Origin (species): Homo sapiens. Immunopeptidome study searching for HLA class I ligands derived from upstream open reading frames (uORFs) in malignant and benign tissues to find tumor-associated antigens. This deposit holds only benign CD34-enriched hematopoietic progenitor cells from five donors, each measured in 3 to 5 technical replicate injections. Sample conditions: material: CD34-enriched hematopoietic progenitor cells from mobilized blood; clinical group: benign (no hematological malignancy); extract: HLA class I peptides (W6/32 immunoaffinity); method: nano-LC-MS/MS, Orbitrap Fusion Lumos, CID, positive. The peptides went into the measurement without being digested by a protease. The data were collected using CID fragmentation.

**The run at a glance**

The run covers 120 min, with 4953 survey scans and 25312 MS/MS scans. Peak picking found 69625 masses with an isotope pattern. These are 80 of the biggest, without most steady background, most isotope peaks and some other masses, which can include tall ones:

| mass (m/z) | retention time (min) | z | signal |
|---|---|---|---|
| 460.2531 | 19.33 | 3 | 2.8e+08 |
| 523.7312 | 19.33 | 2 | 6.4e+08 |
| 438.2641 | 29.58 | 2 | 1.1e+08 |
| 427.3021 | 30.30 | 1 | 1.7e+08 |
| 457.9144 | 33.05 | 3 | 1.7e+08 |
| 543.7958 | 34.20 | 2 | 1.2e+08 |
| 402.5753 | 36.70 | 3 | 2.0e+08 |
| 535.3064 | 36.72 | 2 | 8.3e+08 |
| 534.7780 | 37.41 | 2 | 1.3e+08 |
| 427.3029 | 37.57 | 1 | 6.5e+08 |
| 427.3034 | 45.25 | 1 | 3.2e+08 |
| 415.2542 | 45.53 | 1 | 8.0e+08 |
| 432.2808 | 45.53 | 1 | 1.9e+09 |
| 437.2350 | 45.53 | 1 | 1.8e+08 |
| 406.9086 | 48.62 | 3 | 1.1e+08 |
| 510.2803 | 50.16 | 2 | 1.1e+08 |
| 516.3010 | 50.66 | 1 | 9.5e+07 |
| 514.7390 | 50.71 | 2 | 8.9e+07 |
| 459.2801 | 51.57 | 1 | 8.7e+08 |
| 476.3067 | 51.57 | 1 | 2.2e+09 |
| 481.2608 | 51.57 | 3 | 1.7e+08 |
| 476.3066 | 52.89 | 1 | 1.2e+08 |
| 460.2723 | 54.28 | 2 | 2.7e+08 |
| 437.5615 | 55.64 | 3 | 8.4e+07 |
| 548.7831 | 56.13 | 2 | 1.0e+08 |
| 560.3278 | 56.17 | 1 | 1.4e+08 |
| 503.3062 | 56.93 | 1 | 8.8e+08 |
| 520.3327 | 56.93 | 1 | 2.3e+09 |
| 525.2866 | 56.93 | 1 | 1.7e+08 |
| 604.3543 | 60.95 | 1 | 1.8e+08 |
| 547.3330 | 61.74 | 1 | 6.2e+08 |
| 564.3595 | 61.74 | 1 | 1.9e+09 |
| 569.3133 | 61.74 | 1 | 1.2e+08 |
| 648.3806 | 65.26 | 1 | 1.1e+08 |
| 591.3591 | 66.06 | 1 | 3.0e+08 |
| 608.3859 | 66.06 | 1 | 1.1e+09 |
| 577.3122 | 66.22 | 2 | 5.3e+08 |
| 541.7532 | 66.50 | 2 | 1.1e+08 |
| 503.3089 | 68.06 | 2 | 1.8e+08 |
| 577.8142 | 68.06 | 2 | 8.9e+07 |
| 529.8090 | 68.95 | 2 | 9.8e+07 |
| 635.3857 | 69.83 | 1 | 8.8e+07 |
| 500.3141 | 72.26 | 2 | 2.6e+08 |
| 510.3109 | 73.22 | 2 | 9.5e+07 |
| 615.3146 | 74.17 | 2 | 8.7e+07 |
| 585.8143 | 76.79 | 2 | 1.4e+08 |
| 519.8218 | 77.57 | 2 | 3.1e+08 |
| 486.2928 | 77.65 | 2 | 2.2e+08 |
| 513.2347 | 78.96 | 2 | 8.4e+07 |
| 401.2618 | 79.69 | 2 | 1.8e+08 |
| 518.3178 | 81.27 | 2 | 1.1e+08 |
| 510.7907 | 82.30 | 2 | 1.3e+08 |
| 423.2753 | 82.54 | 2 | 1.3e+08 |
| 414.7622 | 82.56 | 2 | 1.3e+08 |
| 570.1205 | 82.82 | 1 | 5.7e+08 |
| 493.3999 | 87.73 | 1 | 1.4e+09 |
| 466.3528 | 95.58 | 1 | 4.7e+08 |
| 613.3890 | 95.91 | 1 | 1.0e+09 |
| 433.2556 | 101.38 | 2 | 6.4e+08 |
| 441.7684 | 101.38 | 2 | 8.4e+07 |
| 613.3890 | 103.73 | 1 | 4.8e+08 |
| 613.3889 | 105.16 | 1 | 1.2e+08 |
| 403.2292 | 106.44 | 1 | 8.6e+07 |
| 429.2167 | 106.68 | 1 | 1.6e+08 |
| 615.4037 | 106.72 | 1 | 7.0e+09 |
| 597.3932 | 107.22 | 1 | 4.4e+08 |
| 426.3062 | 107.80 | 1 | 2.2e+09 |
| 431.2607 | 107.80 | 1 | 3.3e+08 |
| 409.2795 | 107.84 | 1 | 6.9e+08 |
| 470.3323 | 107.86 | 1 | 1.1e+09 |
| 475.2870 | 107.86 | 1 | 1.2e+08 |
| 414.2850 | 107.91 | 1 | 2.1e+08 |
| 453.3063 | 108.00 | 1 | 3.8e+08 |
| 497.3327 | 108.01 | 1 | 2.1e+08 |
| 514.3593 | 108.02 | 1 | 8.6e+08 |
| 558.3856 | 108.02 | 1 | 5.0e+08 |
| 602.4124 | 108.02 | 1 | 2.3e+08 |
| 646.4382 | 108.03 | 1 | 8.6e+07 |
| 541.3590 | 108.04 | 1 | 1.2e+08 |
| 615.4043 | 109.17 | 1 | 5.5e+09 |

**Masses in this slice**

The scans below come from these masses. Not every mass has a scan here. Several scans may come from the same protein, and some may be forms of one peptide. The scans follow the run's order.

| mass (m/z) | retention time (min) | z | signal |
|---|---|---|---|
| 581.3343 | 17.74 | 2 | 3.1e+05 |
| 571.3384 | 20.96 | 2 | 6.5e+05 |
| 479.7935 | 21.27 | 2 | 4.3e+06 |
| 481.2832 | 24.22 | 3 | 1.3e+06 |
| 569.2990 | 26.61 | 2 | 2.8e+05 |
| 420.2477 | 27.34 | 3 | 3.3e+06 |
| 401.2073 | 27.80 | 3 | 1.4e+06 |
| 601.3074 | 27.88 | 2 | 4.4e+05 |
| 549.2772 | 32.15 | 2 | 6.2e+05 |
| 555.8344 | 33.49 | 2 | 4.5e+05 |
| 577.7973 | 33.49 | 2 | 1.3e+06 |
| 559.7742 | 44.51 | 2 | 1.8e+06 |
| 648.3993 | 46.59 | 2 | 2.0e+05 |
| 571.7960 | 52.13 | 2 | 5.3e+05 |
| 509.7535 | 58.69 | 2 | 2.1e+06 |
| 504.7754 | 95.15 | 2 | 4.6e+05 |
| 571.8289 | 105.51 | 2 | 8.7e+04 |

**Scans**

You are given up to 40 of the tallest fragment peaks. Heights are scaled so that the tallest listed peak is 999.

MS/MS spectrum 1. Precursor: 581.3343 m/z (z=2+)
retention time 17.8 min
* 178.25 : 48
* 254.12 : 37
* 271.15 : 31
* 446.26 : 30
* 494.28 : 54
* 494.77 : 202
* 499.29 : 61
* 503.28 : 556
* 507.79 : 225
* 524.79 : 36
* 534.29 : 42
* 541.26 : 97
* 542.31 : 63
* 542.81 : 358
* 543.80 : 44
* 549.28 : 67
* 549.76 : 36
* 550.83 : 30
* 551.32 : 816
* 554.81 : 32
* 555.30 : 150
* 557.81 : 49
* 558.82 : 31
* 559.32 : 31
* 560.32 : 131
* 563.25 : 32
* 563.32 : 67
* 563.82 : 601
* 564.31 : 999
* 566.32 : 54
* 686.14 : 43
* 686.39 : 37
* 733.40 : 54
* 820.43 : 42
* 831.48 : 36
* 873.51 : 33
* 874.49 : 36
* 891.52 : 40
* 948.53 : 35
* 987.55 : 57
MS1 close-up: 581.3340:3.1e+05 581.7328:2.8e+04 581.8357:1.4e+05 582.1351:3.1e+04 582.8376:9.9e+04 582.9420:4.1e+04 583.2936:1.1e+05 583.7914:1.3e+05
Assignment: NRLSFVRNR [90%]
Protein: Aryl hydrocarbon receptor nuclear translocator (ARNT, P27540)
What each peak is:
891.52  y_7
446.26  y_7^2
271.15  b_2
873.51  b_7
987.55  b_8
494.28  b_8^2
874.49  y_7-NH3
254.12  b_2-NH3

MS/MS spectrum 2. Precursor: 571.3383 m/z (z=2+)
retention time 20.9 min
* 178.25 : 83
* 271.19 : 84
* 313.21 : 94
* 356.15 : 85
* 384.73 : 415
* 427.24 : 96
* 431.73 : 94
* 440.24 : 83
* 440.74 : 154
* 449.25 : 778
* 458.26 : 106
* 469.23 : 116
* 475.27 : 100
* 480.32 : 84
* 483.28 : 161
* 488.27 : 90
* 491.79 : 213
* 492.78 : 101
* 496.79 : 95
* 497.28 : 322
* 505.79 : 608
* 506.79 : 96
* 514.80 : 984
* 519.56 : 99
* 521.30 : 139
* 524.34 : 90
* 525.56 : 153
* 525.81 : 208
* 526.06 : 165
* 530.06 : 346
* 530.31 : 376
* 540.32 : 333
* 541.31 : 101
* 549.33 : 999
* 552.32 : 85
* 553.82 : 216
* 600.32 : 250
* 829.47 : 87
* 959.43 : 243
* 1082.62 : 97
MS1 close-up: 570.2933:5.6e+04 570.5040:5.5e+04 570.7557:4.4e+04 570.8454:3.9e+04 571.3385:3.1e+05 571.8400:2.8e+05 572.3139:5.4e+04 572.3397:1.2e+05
Assignment: RRKTPEELL [99%]
Protein: Charged multivesicular body protein 2a (CHMP2A, O43633)
What each peak is:
600.32  y_5
829.47  y_7
313.21  b_2
384.73  b_6^2
449.25  b_7^2
505.79  b_8^2
524.34  b_4-H2O
440.24  b_7-H2O^2
440.74  b_7-NH3^2
496.79  b_8-H2O^2
497.28  b_8-NH3^2
356.15  internal PEE
469.23  internal PEEL

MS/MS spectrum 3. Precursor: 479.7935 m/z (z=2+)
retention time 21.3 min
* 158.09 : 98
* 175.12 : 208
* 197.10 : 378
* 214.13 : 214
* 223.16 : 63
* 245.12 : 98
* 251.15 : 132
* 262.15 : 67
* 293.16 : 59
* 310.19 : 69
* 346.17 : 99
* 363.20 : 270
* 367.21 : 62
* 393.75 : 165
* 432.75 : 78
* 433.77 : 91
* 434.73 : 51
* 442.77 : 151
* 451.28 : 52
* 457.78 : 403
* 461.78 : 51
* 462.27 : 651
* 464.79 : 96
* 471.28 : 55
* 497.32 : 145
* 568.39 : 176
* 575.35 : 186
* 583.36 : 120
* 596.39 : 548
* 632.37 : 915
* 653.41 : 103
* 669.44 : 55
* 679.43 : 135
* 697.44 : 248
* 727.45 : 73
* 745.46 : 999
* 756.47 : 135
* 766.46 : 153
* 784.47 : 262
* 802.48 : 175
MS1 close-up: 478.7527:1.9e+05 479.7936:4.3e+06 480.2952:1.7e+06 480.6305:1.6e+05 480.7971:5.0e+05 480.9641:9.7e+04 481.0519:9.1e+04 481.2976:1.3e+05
Assignment: GRLGLVTSR [99%]
Protein: Protein MON2 homolog (MON2, Q7Z3U7)
What each peak is:
175.12  y_1
262.15  y_2
363.20  y_3
462.27  y_4
575.35  y_5
632.37  y_6
745.46  y_7
451.28  y_8^2
214.13  b_2
497.32  b_5
596.39  b_6
697.44  b_7
784.47  b_8
158.09  y_1-NH3
245.12  y_2-NH3
346.17  y_3-NH3
727.45  y_7-H2O
442.77  y_8-NH3^2
197.10  b_2-NH3
310.19  b_3-NH3
367.21  b_4-NH3
679.43  b_7-H2O
766.46  b_8-H2O
568.39  a_6
669.44  a_7
756.47  a_8
471.28  p-NH3^2

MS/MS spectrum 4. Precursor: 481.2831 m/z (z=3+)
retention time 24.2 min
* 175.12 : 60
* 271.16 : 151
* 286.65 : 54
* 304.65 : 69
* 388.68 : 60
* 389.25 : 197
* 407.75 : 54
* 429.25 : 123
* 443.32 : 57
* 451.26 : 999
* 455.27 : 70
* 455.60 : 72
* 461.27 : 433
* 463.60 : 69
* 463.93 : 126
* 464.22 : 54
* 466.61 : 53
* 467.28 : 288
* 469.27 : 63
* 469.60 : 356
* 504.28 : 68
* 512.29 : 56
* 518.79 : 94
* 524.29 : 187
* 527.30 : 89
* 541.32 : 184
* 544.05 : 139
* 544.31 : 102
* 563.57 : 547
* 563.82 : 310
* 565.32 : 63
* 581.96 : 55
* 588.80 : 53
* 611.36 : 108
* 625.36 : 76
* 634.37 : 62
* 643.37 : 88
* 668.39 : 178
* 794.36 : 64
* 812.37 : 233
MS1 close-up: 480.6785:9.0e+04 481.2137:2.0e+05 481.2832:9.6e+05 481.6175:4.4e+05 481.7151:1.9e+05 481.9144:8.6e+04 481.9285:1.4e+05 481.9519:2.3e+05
Assignment: RRLDIAGRDITR [99%]
Protein: Actin-related protein 2 (ACTR2, P61160)
What each peak is:
175.12  y_1
389.25  y_3
504.28  y_4
451.26  y_8^2
565.32  y_10^2
643.37  y_11^2
429.25  y_11^3
541.32  b_4
271.16  b_4^2
527.30  b_9^2
634.37  b_11^2
524.29  b_4-NH3
461.27  b_8-NH3^2
518.79  b_9-NH3^2
625.36  b_11-H2O^2

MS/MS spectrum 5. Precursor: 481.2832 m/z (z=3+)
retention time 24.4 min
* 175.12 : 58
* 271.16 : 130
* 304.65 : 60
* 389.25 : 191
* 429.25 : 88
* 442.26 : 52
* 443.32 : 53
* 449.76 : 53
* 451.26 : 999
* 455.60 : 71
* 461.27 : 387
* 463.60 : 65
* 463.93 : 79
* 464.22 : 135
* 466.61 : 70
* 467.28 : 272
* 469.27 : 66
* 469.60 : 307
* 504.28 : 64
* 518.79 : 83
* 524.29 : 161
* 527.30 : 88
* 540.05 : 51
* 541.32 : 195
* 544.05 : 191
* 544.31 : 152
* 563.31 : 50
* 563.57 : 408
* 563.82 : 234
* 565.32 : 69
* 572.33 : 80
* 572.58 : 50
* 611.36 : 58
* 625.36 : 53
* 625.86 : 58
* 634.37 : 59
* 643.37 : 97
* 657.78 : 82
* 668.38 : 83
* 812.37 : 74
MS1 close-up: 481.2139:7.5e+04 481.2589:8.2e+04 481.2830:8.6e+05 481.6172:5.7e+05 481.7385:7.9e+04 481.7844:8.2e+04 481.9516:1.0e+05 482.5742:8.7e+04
The same precursor as scan 4 and at about the same time. Recurring here: scan 4's b_11^2, y_1, y_3, y_4, y_8^2, y_10^2, y_11^2 and y_11^3.
Assignment: RRLDIAGRDITR [99%]
Protein: Actin-related protein 2 (ACTR2, P61160)
What each peak is:
175.12  y_1
389.25  y_3
504.28  y_4
451.26  y_8^2
565.32  y_10^2
643.37  y_11^2
429.25  y_11^3
541.32  b_4
271.16  b_4^2
527.30  b_9^2
634.37  b_11^2
442.26  y_8-H2O^2
524.29  b_4-NH3
461.27  b_8-NH3^2
518.79  b_9-NH3^2
625.36  b_11-H2O^2
625.86  b_11-H2O^2 isotope

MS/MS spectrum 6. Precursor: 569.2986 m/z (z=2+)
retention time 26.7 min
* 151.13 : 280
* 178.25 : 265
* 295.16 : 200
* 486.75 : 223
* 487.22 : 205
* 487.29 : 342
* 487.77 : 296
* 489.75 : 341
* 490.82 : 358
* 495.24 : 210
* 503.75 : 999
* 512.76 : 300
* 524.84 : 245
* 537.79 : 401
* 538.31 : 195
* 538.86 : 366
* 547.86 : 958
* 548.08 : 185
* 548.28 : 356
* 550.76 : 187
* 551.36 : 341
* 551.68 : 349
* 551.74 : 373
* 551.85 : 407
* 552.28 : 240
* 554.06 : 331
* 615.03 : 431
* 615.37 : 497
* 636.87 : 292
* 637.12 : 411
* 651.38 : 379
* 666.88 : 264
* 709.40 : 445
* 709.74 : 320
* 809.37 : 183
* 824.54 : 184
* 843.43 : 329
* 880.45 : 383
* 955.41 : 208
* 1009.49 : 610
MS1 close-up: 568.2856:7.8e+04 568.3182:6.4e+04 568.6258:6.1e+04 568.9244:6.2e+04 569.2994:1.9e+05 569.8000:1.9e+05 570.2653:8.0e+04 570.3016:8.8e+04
Assignment: KENDRSLYI [99%]
Protein: DNA topoisomerase 2-binding protein 1 (TOPBP1, Q92547)
What each peak is:
295.16  y_2
651.38  y_5
880.45  y_7
1009.49  y_8
487.22  b_4
843.43  b_7
503.75  b_8^2
495.24  b_8-NH3^2

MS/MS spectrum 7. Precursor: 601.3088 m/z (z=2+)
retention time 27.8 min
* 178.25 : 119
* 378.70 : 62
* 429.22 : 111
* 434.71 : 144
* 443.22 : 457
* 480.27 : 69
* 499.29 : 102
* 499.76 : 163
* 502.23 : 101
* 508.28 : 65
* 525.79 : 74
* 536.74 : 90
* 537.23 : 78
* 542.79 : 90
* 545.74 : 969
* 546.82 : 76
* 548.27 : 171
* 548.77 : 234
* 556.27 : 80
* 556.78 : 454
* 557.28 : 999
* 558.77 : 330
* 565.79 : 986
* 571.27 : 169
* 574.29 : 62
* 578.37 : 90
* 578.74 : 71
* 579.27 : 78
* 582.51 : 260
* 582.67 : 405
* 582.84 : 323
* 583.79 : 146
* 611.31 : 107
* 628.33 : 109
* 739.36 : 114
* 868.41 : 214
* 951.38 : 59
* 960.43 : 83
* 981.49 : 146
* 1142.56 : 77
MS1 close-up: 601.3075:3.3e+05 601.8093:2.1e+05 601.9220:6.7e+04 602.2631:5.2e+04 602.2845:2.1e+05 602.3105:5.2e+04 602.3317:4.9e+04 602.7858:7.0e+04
Assignment: RRWEQELNA [99%]
Protein: Histone-lysine N-methyltransferase SUV39H1 (SUV39H1, O43463)
What each peak is:
574.29  y_5
499.29  b_3
628.33  b_4
378.70  b_5^2
443.22  b_6^2
499.76  b_7^2
556.78  b_8^2
556.27  y_5-H2O
611.31  b_4-NH3
739.36  b_5-NH3
868.41  b_6-NH3
434.71  b_6-NH3^2
981.49  b_7-NH3
548.27  b_8-NH3^2

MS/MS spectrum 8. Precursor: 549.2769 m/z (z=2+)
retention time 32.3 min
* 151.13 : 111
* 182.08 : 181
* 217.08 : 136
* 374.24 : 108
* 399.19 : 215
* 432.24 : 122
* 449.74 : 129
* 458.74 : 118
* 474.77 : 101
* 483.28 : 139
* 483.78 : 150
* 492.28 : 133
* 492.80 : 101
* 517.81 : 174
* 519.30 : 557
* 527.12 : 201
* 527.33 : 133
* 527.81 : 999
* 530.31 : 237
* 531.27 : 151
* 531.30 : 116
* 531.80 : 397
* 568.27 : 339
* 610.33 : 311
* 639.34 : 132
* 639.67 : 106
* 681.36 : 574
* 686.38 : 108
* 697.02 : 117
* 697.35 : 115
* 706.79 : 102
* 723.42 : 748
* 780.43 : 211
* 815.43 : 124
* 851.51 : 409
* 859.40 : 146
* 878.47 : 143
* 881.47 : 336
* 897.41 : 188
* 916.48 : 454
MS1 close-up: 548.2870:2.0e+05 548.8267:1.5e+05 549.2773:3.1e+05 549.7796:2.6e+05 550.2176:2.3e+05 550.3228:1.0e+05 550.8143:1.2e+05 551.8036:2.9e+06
Assignment: SETVIRETY [99%]
Protein: Testis anion transporter 1 (SLC26A8, Q96RN1)
What each peak is:
182.08  y_1
568.27  y_4
681.36  y_5
780.43  y_6
881.47  y_7
217.08  b_2
686.38  b_6
815.43  b_7
916.48  b_8
458.74  b_8^2
432.24  y_7-H2O^2
399.19  b_4-H2O
449.74  b_8-H2O^2

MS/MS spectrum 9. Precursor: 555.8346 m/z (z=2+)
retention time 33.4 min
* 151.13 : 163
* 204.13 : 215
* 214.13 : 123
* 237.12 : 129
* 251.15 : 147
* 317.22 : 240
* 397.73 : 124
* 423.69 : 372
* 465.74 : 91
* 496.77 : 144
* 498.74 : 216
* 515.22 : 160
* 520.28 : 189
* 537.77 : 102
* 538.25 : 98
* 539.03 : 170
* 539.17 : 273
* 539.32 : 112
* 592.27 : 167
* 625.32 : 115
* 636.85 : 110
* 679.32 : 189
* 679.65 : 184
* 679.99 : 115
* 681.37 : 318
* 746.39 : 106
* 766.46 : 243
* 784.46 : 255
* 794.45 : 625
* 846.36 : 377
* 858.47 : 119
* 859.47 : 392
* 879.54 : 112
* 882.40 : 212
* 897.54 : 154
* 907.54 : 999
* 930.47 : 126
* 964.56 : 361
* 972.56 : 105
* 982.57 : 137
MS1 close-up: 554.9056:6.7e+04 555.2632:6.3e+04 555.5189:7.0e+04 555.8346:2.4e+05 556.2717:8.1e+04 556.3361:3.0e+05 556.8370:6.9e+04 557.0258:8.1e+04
Assignment: GRIPEQILGK [99%]
Protein: Dual specificity mitogen-activated protein kinase kinase 1 (MAP2K1, Q02750)
What each peak is:
204.13  y_2
317.22  y_3
784.46  y_7
897.54  y_8
214.13  b_2
681.37  b_6
794.45  b_7
397.73  b_7^2
907.54  b_8
964.56  b_9
766.46  a_7
879.54  a_8

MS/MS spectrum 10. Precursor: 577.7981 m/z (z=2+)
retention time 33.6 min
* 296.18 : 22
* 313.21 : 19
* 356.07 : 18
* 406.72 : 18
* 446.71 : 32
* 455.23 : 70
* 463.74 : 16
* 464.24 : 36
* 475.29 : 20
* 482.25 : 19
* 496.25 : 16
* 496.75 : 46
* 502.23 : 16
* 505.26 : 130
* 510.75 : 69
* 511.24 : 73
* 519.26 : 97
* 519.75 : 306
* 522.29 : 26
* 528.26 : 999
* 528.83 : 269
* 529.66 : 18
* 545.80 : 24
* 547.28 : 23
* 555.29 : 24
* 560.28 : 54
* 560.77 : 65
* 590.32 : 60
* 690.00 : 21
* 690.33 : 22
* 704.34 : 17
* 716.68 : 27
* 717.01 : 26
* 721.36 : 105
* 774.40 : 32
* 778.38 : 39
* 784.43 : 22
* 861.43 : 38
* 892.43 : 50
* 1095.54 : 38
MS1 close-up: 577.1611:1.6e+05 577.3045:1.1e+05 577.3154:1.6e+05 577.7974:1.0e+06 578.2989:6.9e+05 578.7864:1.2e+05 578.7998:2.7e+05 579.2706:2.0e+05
Assignment: RRFFMGNQV [90%]
Protein: X-ray repair cross-complementing protein 5 (XRCC5, P13010)
What each peak is:
313.21  b_2
455.23  b_7^2
519.26  b_8^2
296.18  b_2-NH3
590.32  b_4-NH3
721.36  b_5-NH3
778.38  b_6-NH3
892.43  b_7-NH3
446.71  b_7-NH3^2
510.75  b_8-NH3^2

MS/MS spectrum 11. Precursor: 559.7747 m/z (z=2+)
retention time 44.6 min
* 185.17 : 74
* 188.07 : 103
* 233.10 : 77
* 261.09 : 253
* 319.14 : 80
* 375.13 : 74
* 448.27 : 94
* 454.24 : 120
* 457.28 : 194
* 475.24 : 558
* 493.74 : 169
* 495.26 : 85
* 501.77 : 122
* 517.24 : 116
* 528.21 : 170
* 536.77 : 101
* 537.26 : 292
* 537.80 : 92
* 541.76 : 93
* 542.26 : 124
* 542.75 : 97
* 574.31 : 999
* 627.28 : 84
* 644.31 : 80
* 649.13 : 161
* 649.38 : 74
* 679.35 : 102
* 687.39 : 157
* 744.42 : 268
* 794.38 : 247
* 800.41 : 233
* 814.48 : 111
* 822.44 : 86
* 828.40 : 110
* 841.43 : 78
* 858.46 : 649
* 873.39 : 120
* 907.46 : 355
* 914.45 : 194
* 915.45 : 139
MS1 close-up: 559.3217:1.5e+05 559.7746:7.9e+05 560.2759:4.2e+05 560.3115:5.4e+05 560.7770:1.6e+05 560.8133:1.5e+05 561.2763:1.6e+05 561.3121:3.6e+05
Assignment: MENGIVRNW [99%]
Protein: Actin-related protein 2 (ACTR2, P61160)
What each peak is:
319.14  y_2
475.24  y_3
574.31  y_4
687.39  y_5
744.42  y_6
858.46  y_7
261.09  b_2
375.13  b_3
644.31  b_6
800.41  b_7
914.45  b_8
841.43  y_7-NH3
528.21  b_5-NH3
627.28  b_6-NH3
233.10  a_2

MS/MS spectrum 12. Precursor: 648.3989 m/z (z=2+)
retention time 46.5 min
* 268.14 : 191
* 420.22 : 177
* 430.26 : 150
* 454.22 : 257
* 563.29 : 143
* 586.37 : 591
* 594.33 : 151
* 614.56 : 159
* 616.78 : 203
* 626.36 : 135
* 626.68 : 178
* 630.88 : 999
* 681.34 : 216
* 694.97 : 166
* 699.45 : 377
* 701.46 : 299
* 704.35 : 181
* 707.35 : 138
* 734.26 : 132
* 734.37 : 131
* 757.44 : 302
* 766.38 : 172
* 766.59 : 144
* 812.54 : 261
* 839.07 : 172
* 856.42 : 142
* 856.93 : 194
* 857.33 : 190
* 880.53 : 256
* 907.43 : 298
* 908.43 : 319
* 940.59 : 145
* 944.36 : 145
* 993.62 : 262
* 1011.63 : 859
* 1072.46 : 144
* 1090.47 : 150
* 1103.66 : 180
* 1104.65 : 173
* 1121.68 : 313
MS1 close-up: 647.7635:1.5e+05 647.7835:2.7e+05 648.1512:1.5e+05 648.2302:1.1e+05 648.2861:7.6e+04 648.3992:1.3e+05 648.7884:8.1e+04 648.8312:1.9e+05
Assignment: QRAQLLGLIQR [99%]
Protein: GTPase IMAP family member 4 (GIMAP4, Q9NUV9)
What each peak is:
586.37  y_5
699.45  y_6
812.54  y_7
940.59  y_8
1011.63  y_9
880.53  b_8
993.62  b_9
1121.68  b_10
268.14  b_2-NH3
1103.66  b_10-H2O
1104.65  b_10-NH3

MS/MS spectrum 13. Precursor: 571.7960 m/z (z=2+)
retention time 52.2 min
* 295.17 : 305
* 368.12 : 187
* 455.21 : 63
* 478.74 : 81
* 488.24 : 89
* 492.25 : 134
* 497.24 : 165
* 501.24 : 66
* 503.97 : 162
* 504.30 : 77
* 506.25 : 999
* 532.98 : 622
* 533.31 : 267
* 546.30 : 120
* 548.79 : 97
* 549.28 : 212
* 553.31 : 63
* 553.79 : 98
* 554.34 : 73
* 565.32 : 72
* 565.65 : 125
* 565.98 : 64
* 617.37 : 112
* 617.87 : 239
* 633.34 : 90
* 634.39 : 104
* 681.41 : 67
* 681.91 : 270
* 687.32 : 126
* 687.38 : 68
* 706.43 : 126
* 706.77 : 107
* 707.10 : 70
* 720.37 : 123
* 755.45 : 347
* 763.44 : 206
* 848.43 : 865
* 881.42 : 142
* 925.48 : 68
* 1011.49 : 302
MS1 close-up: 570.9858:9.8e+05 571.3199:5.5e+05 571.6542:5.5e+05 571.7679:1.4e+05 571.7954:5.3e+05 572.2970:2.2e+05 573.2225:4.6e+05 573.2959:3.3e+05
Assignment: RLFESSQYL [99%]
Protein: Protein MON2 homolog (MON2, Q7Z3U7)
What each peak is:
295.17  y_2
546.30  b_4
633.34  b_5
720.37  b_6
848.43  b_7
1011.49  b_8
506.25  b_8^2
497.24  b_8-H2O^2

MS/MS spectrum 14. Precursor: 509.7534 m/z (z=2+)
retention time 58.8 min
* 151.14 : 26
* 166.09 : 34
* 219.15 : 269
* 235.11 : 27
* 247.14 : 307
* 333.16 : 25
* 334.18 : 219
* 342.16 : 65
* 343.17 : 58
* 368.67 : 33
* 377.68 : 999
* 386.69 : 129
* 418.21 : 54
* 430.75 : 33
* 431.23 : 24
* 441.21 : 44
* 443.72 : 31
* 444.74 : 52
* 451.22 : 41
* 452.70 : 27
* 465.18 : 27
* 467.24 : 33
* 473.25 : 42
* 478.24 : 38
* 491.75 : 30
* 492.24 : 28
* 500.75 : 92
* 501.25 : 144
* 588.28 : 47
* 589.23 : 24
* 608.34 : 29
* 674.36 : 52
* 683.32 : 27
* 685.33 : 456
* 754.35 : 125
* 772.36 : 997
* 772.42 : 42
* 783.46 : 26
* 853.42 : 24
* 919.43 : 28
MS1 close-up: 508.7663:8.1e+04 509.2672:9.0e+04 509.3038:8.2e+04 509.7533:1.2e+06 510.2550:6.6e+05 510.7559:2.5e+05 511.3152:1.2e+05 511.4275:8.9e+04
Assignment: VFSPDGHLF [99%]
Protein: Proteasome subunit alpha-type 8 (PSMA8, Q8TAA3) (or a close relative)
What each peak is:
166.09  y_1
473.25  y_4
588.28  y_5
685.33  y_6
343.17  y_6^2
772.36  y_7
386.69  y_7^2
919.43  y_8
247.14  b_2
334.18  b_3
431.23  b_4
853.42  b_8
754.35  y_7-H2O
377.68  y_7-H2O^2
451.22  y_8-H2O^2
418.21  b_8-H2O^2
219.15  a_2
500.75  p-H2O^2
235.11  internal FS

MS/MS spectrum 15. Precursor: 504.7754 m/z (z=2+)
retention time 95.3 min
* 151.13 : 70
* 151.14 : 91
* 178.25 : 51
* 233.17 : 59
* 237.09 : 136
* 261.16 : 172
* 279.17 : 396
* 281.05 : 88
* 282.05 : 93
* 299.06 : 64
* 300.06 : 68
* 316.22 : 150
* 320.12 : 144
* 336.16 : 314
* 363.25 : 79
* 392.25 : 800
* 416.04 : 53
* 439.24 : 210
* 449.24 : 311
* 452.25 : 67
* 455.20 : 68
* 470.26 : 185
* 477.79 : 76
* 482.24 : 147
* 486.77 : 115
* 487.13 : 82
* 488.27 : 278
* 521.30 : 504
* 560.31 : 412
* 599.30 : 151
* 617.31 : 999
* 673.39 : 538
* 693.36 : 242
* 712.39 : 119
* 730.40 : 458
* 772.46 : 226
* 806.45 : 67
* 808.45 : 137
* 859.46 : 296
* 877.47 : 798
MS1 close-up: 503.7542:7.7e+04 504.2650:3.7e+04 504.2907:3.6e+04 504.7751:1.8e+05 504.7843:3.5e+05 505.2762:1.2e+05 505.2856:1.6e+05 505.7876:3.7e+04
Assignment: FLDALIVSM [99%]
Protein: X-ray repair cross-complementing protein 5 (XRCC5, P13010)
What each peak is:
237.09  y_2
336.16  y_3
449.24  y_4
261.16  b_2
560.31  b_5
673.39  b_6
772.46  b_7
233.17  a_2
Another precursor seems to contribute: SLSSLELFL (2+, m/z 504.78): y_2 279.17, y_3 392.25, b_5 488.27, y_4 521.30, b_6 617.31, b_7 730.40, y_7 808.45, b_8 877.47

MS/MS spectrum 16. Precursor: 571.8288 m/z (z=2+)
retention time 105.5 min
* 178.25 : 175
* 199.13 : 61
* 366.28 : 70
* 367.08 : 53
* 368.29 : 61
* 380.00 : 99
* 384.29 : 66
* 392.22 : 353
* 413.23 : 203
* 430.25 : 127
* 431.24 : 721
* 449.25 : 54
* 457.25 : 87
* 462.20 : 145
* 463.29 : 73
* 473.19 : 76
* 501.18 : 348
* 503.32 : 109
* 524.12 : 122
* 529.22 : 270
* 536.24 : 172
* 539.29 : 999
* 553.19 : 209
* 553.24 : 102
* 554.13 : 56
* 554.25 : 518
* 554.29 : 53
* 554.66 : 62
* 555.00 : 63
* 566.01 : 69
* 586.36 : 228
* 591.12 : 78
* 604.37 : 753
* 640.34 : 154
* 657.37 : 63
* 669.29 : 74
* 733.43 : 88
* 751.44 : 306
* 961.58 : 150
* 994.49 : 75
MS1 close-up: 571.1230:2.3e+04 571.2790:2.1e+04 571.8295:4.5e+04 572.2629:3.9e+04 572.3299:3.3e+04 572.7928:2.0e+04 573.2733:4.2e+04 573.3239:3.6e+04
Assignment: IYILTFPLY [99%]
Protein: Thiol S-methyltransferase TMT1A (TMT1A, Q9H8H3)
What each peak is:
392.22  y_3
539.29  y_4
640.34  y_5
503.32  b_4
604.37  b_5
751.44  b_6
961.58  b_8
586.36  b_5-H2O
733.43  b_6-H2O

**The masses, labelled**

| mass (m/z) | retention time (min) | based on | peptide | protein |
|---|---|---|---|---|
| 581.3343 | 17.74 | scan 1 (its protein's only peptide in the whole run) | NRLSFVRNR | ARNT (rests on one peptide) |
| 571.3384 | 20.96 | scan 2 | RRKTPEELL | CHMP2A |
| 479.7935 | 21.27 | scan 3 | GRLGLVTSR | MON2 |
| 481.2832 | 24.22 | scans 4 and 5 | RRLDIAGRDITR | ACTR2 |
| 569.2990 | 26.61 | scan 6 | KENDRSLYI | TOPBP1 |
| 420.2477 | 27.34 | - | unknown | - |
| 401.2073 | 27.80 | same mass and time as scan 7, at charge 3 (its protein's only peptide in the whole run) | RRWEQELNA | SUV39H1 (rests on one peptide) |
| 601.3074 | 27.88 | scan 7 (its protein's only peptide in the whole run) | RRWEQELNA | SUV39H1 (rests on one peptide) |
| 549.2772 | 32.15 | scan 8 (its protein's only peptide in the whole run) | SETVIRETY | SLC26A8 (rests on one peptide) |
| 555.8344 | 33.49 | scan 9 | GRIPEQILGK | MAP2K1 |
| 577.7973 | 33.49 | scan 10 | RRFFMGNQV | XRCC5 |
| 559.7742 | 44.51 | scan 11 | MENGIVRNW | ACTR2 |
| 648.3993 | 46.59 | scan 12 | QRAQLLGLIQR | GIMAP4 |
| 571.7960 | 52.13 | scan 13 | RLFESSQYL | MON2 |
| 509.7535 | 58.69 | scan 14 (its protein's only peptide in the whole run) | VFSPDGHLF | PSMA8 (or a close relative) (rests on one peptide) |
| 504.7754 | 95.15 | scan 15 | FLDALIVSM | XRCC5 |
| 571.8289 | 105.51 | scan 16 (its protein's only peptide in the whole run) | IYILTFPLY | TMT1A (rests on one peptide) |

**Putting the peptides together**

- Scans 3 and 13: 2 peptides of Protein MON2 homolog (MON2, Q7Z3U7). These scans cover residues 593-601 and 752-760 of its 1717 residues.
- Scans 4, 5 and 11: 2 peptides of Actin-related protein 2 (ACTR2, P61160). These scans cover residues 74-82 and 180-191 of its 394 residues.
- Scans 10 and 15: 2 peptides of X-ray repair cross-complementing protein 5 (XRCC5, P13010). These scans cover residues 107-115 and 353-361 of its 732 residues.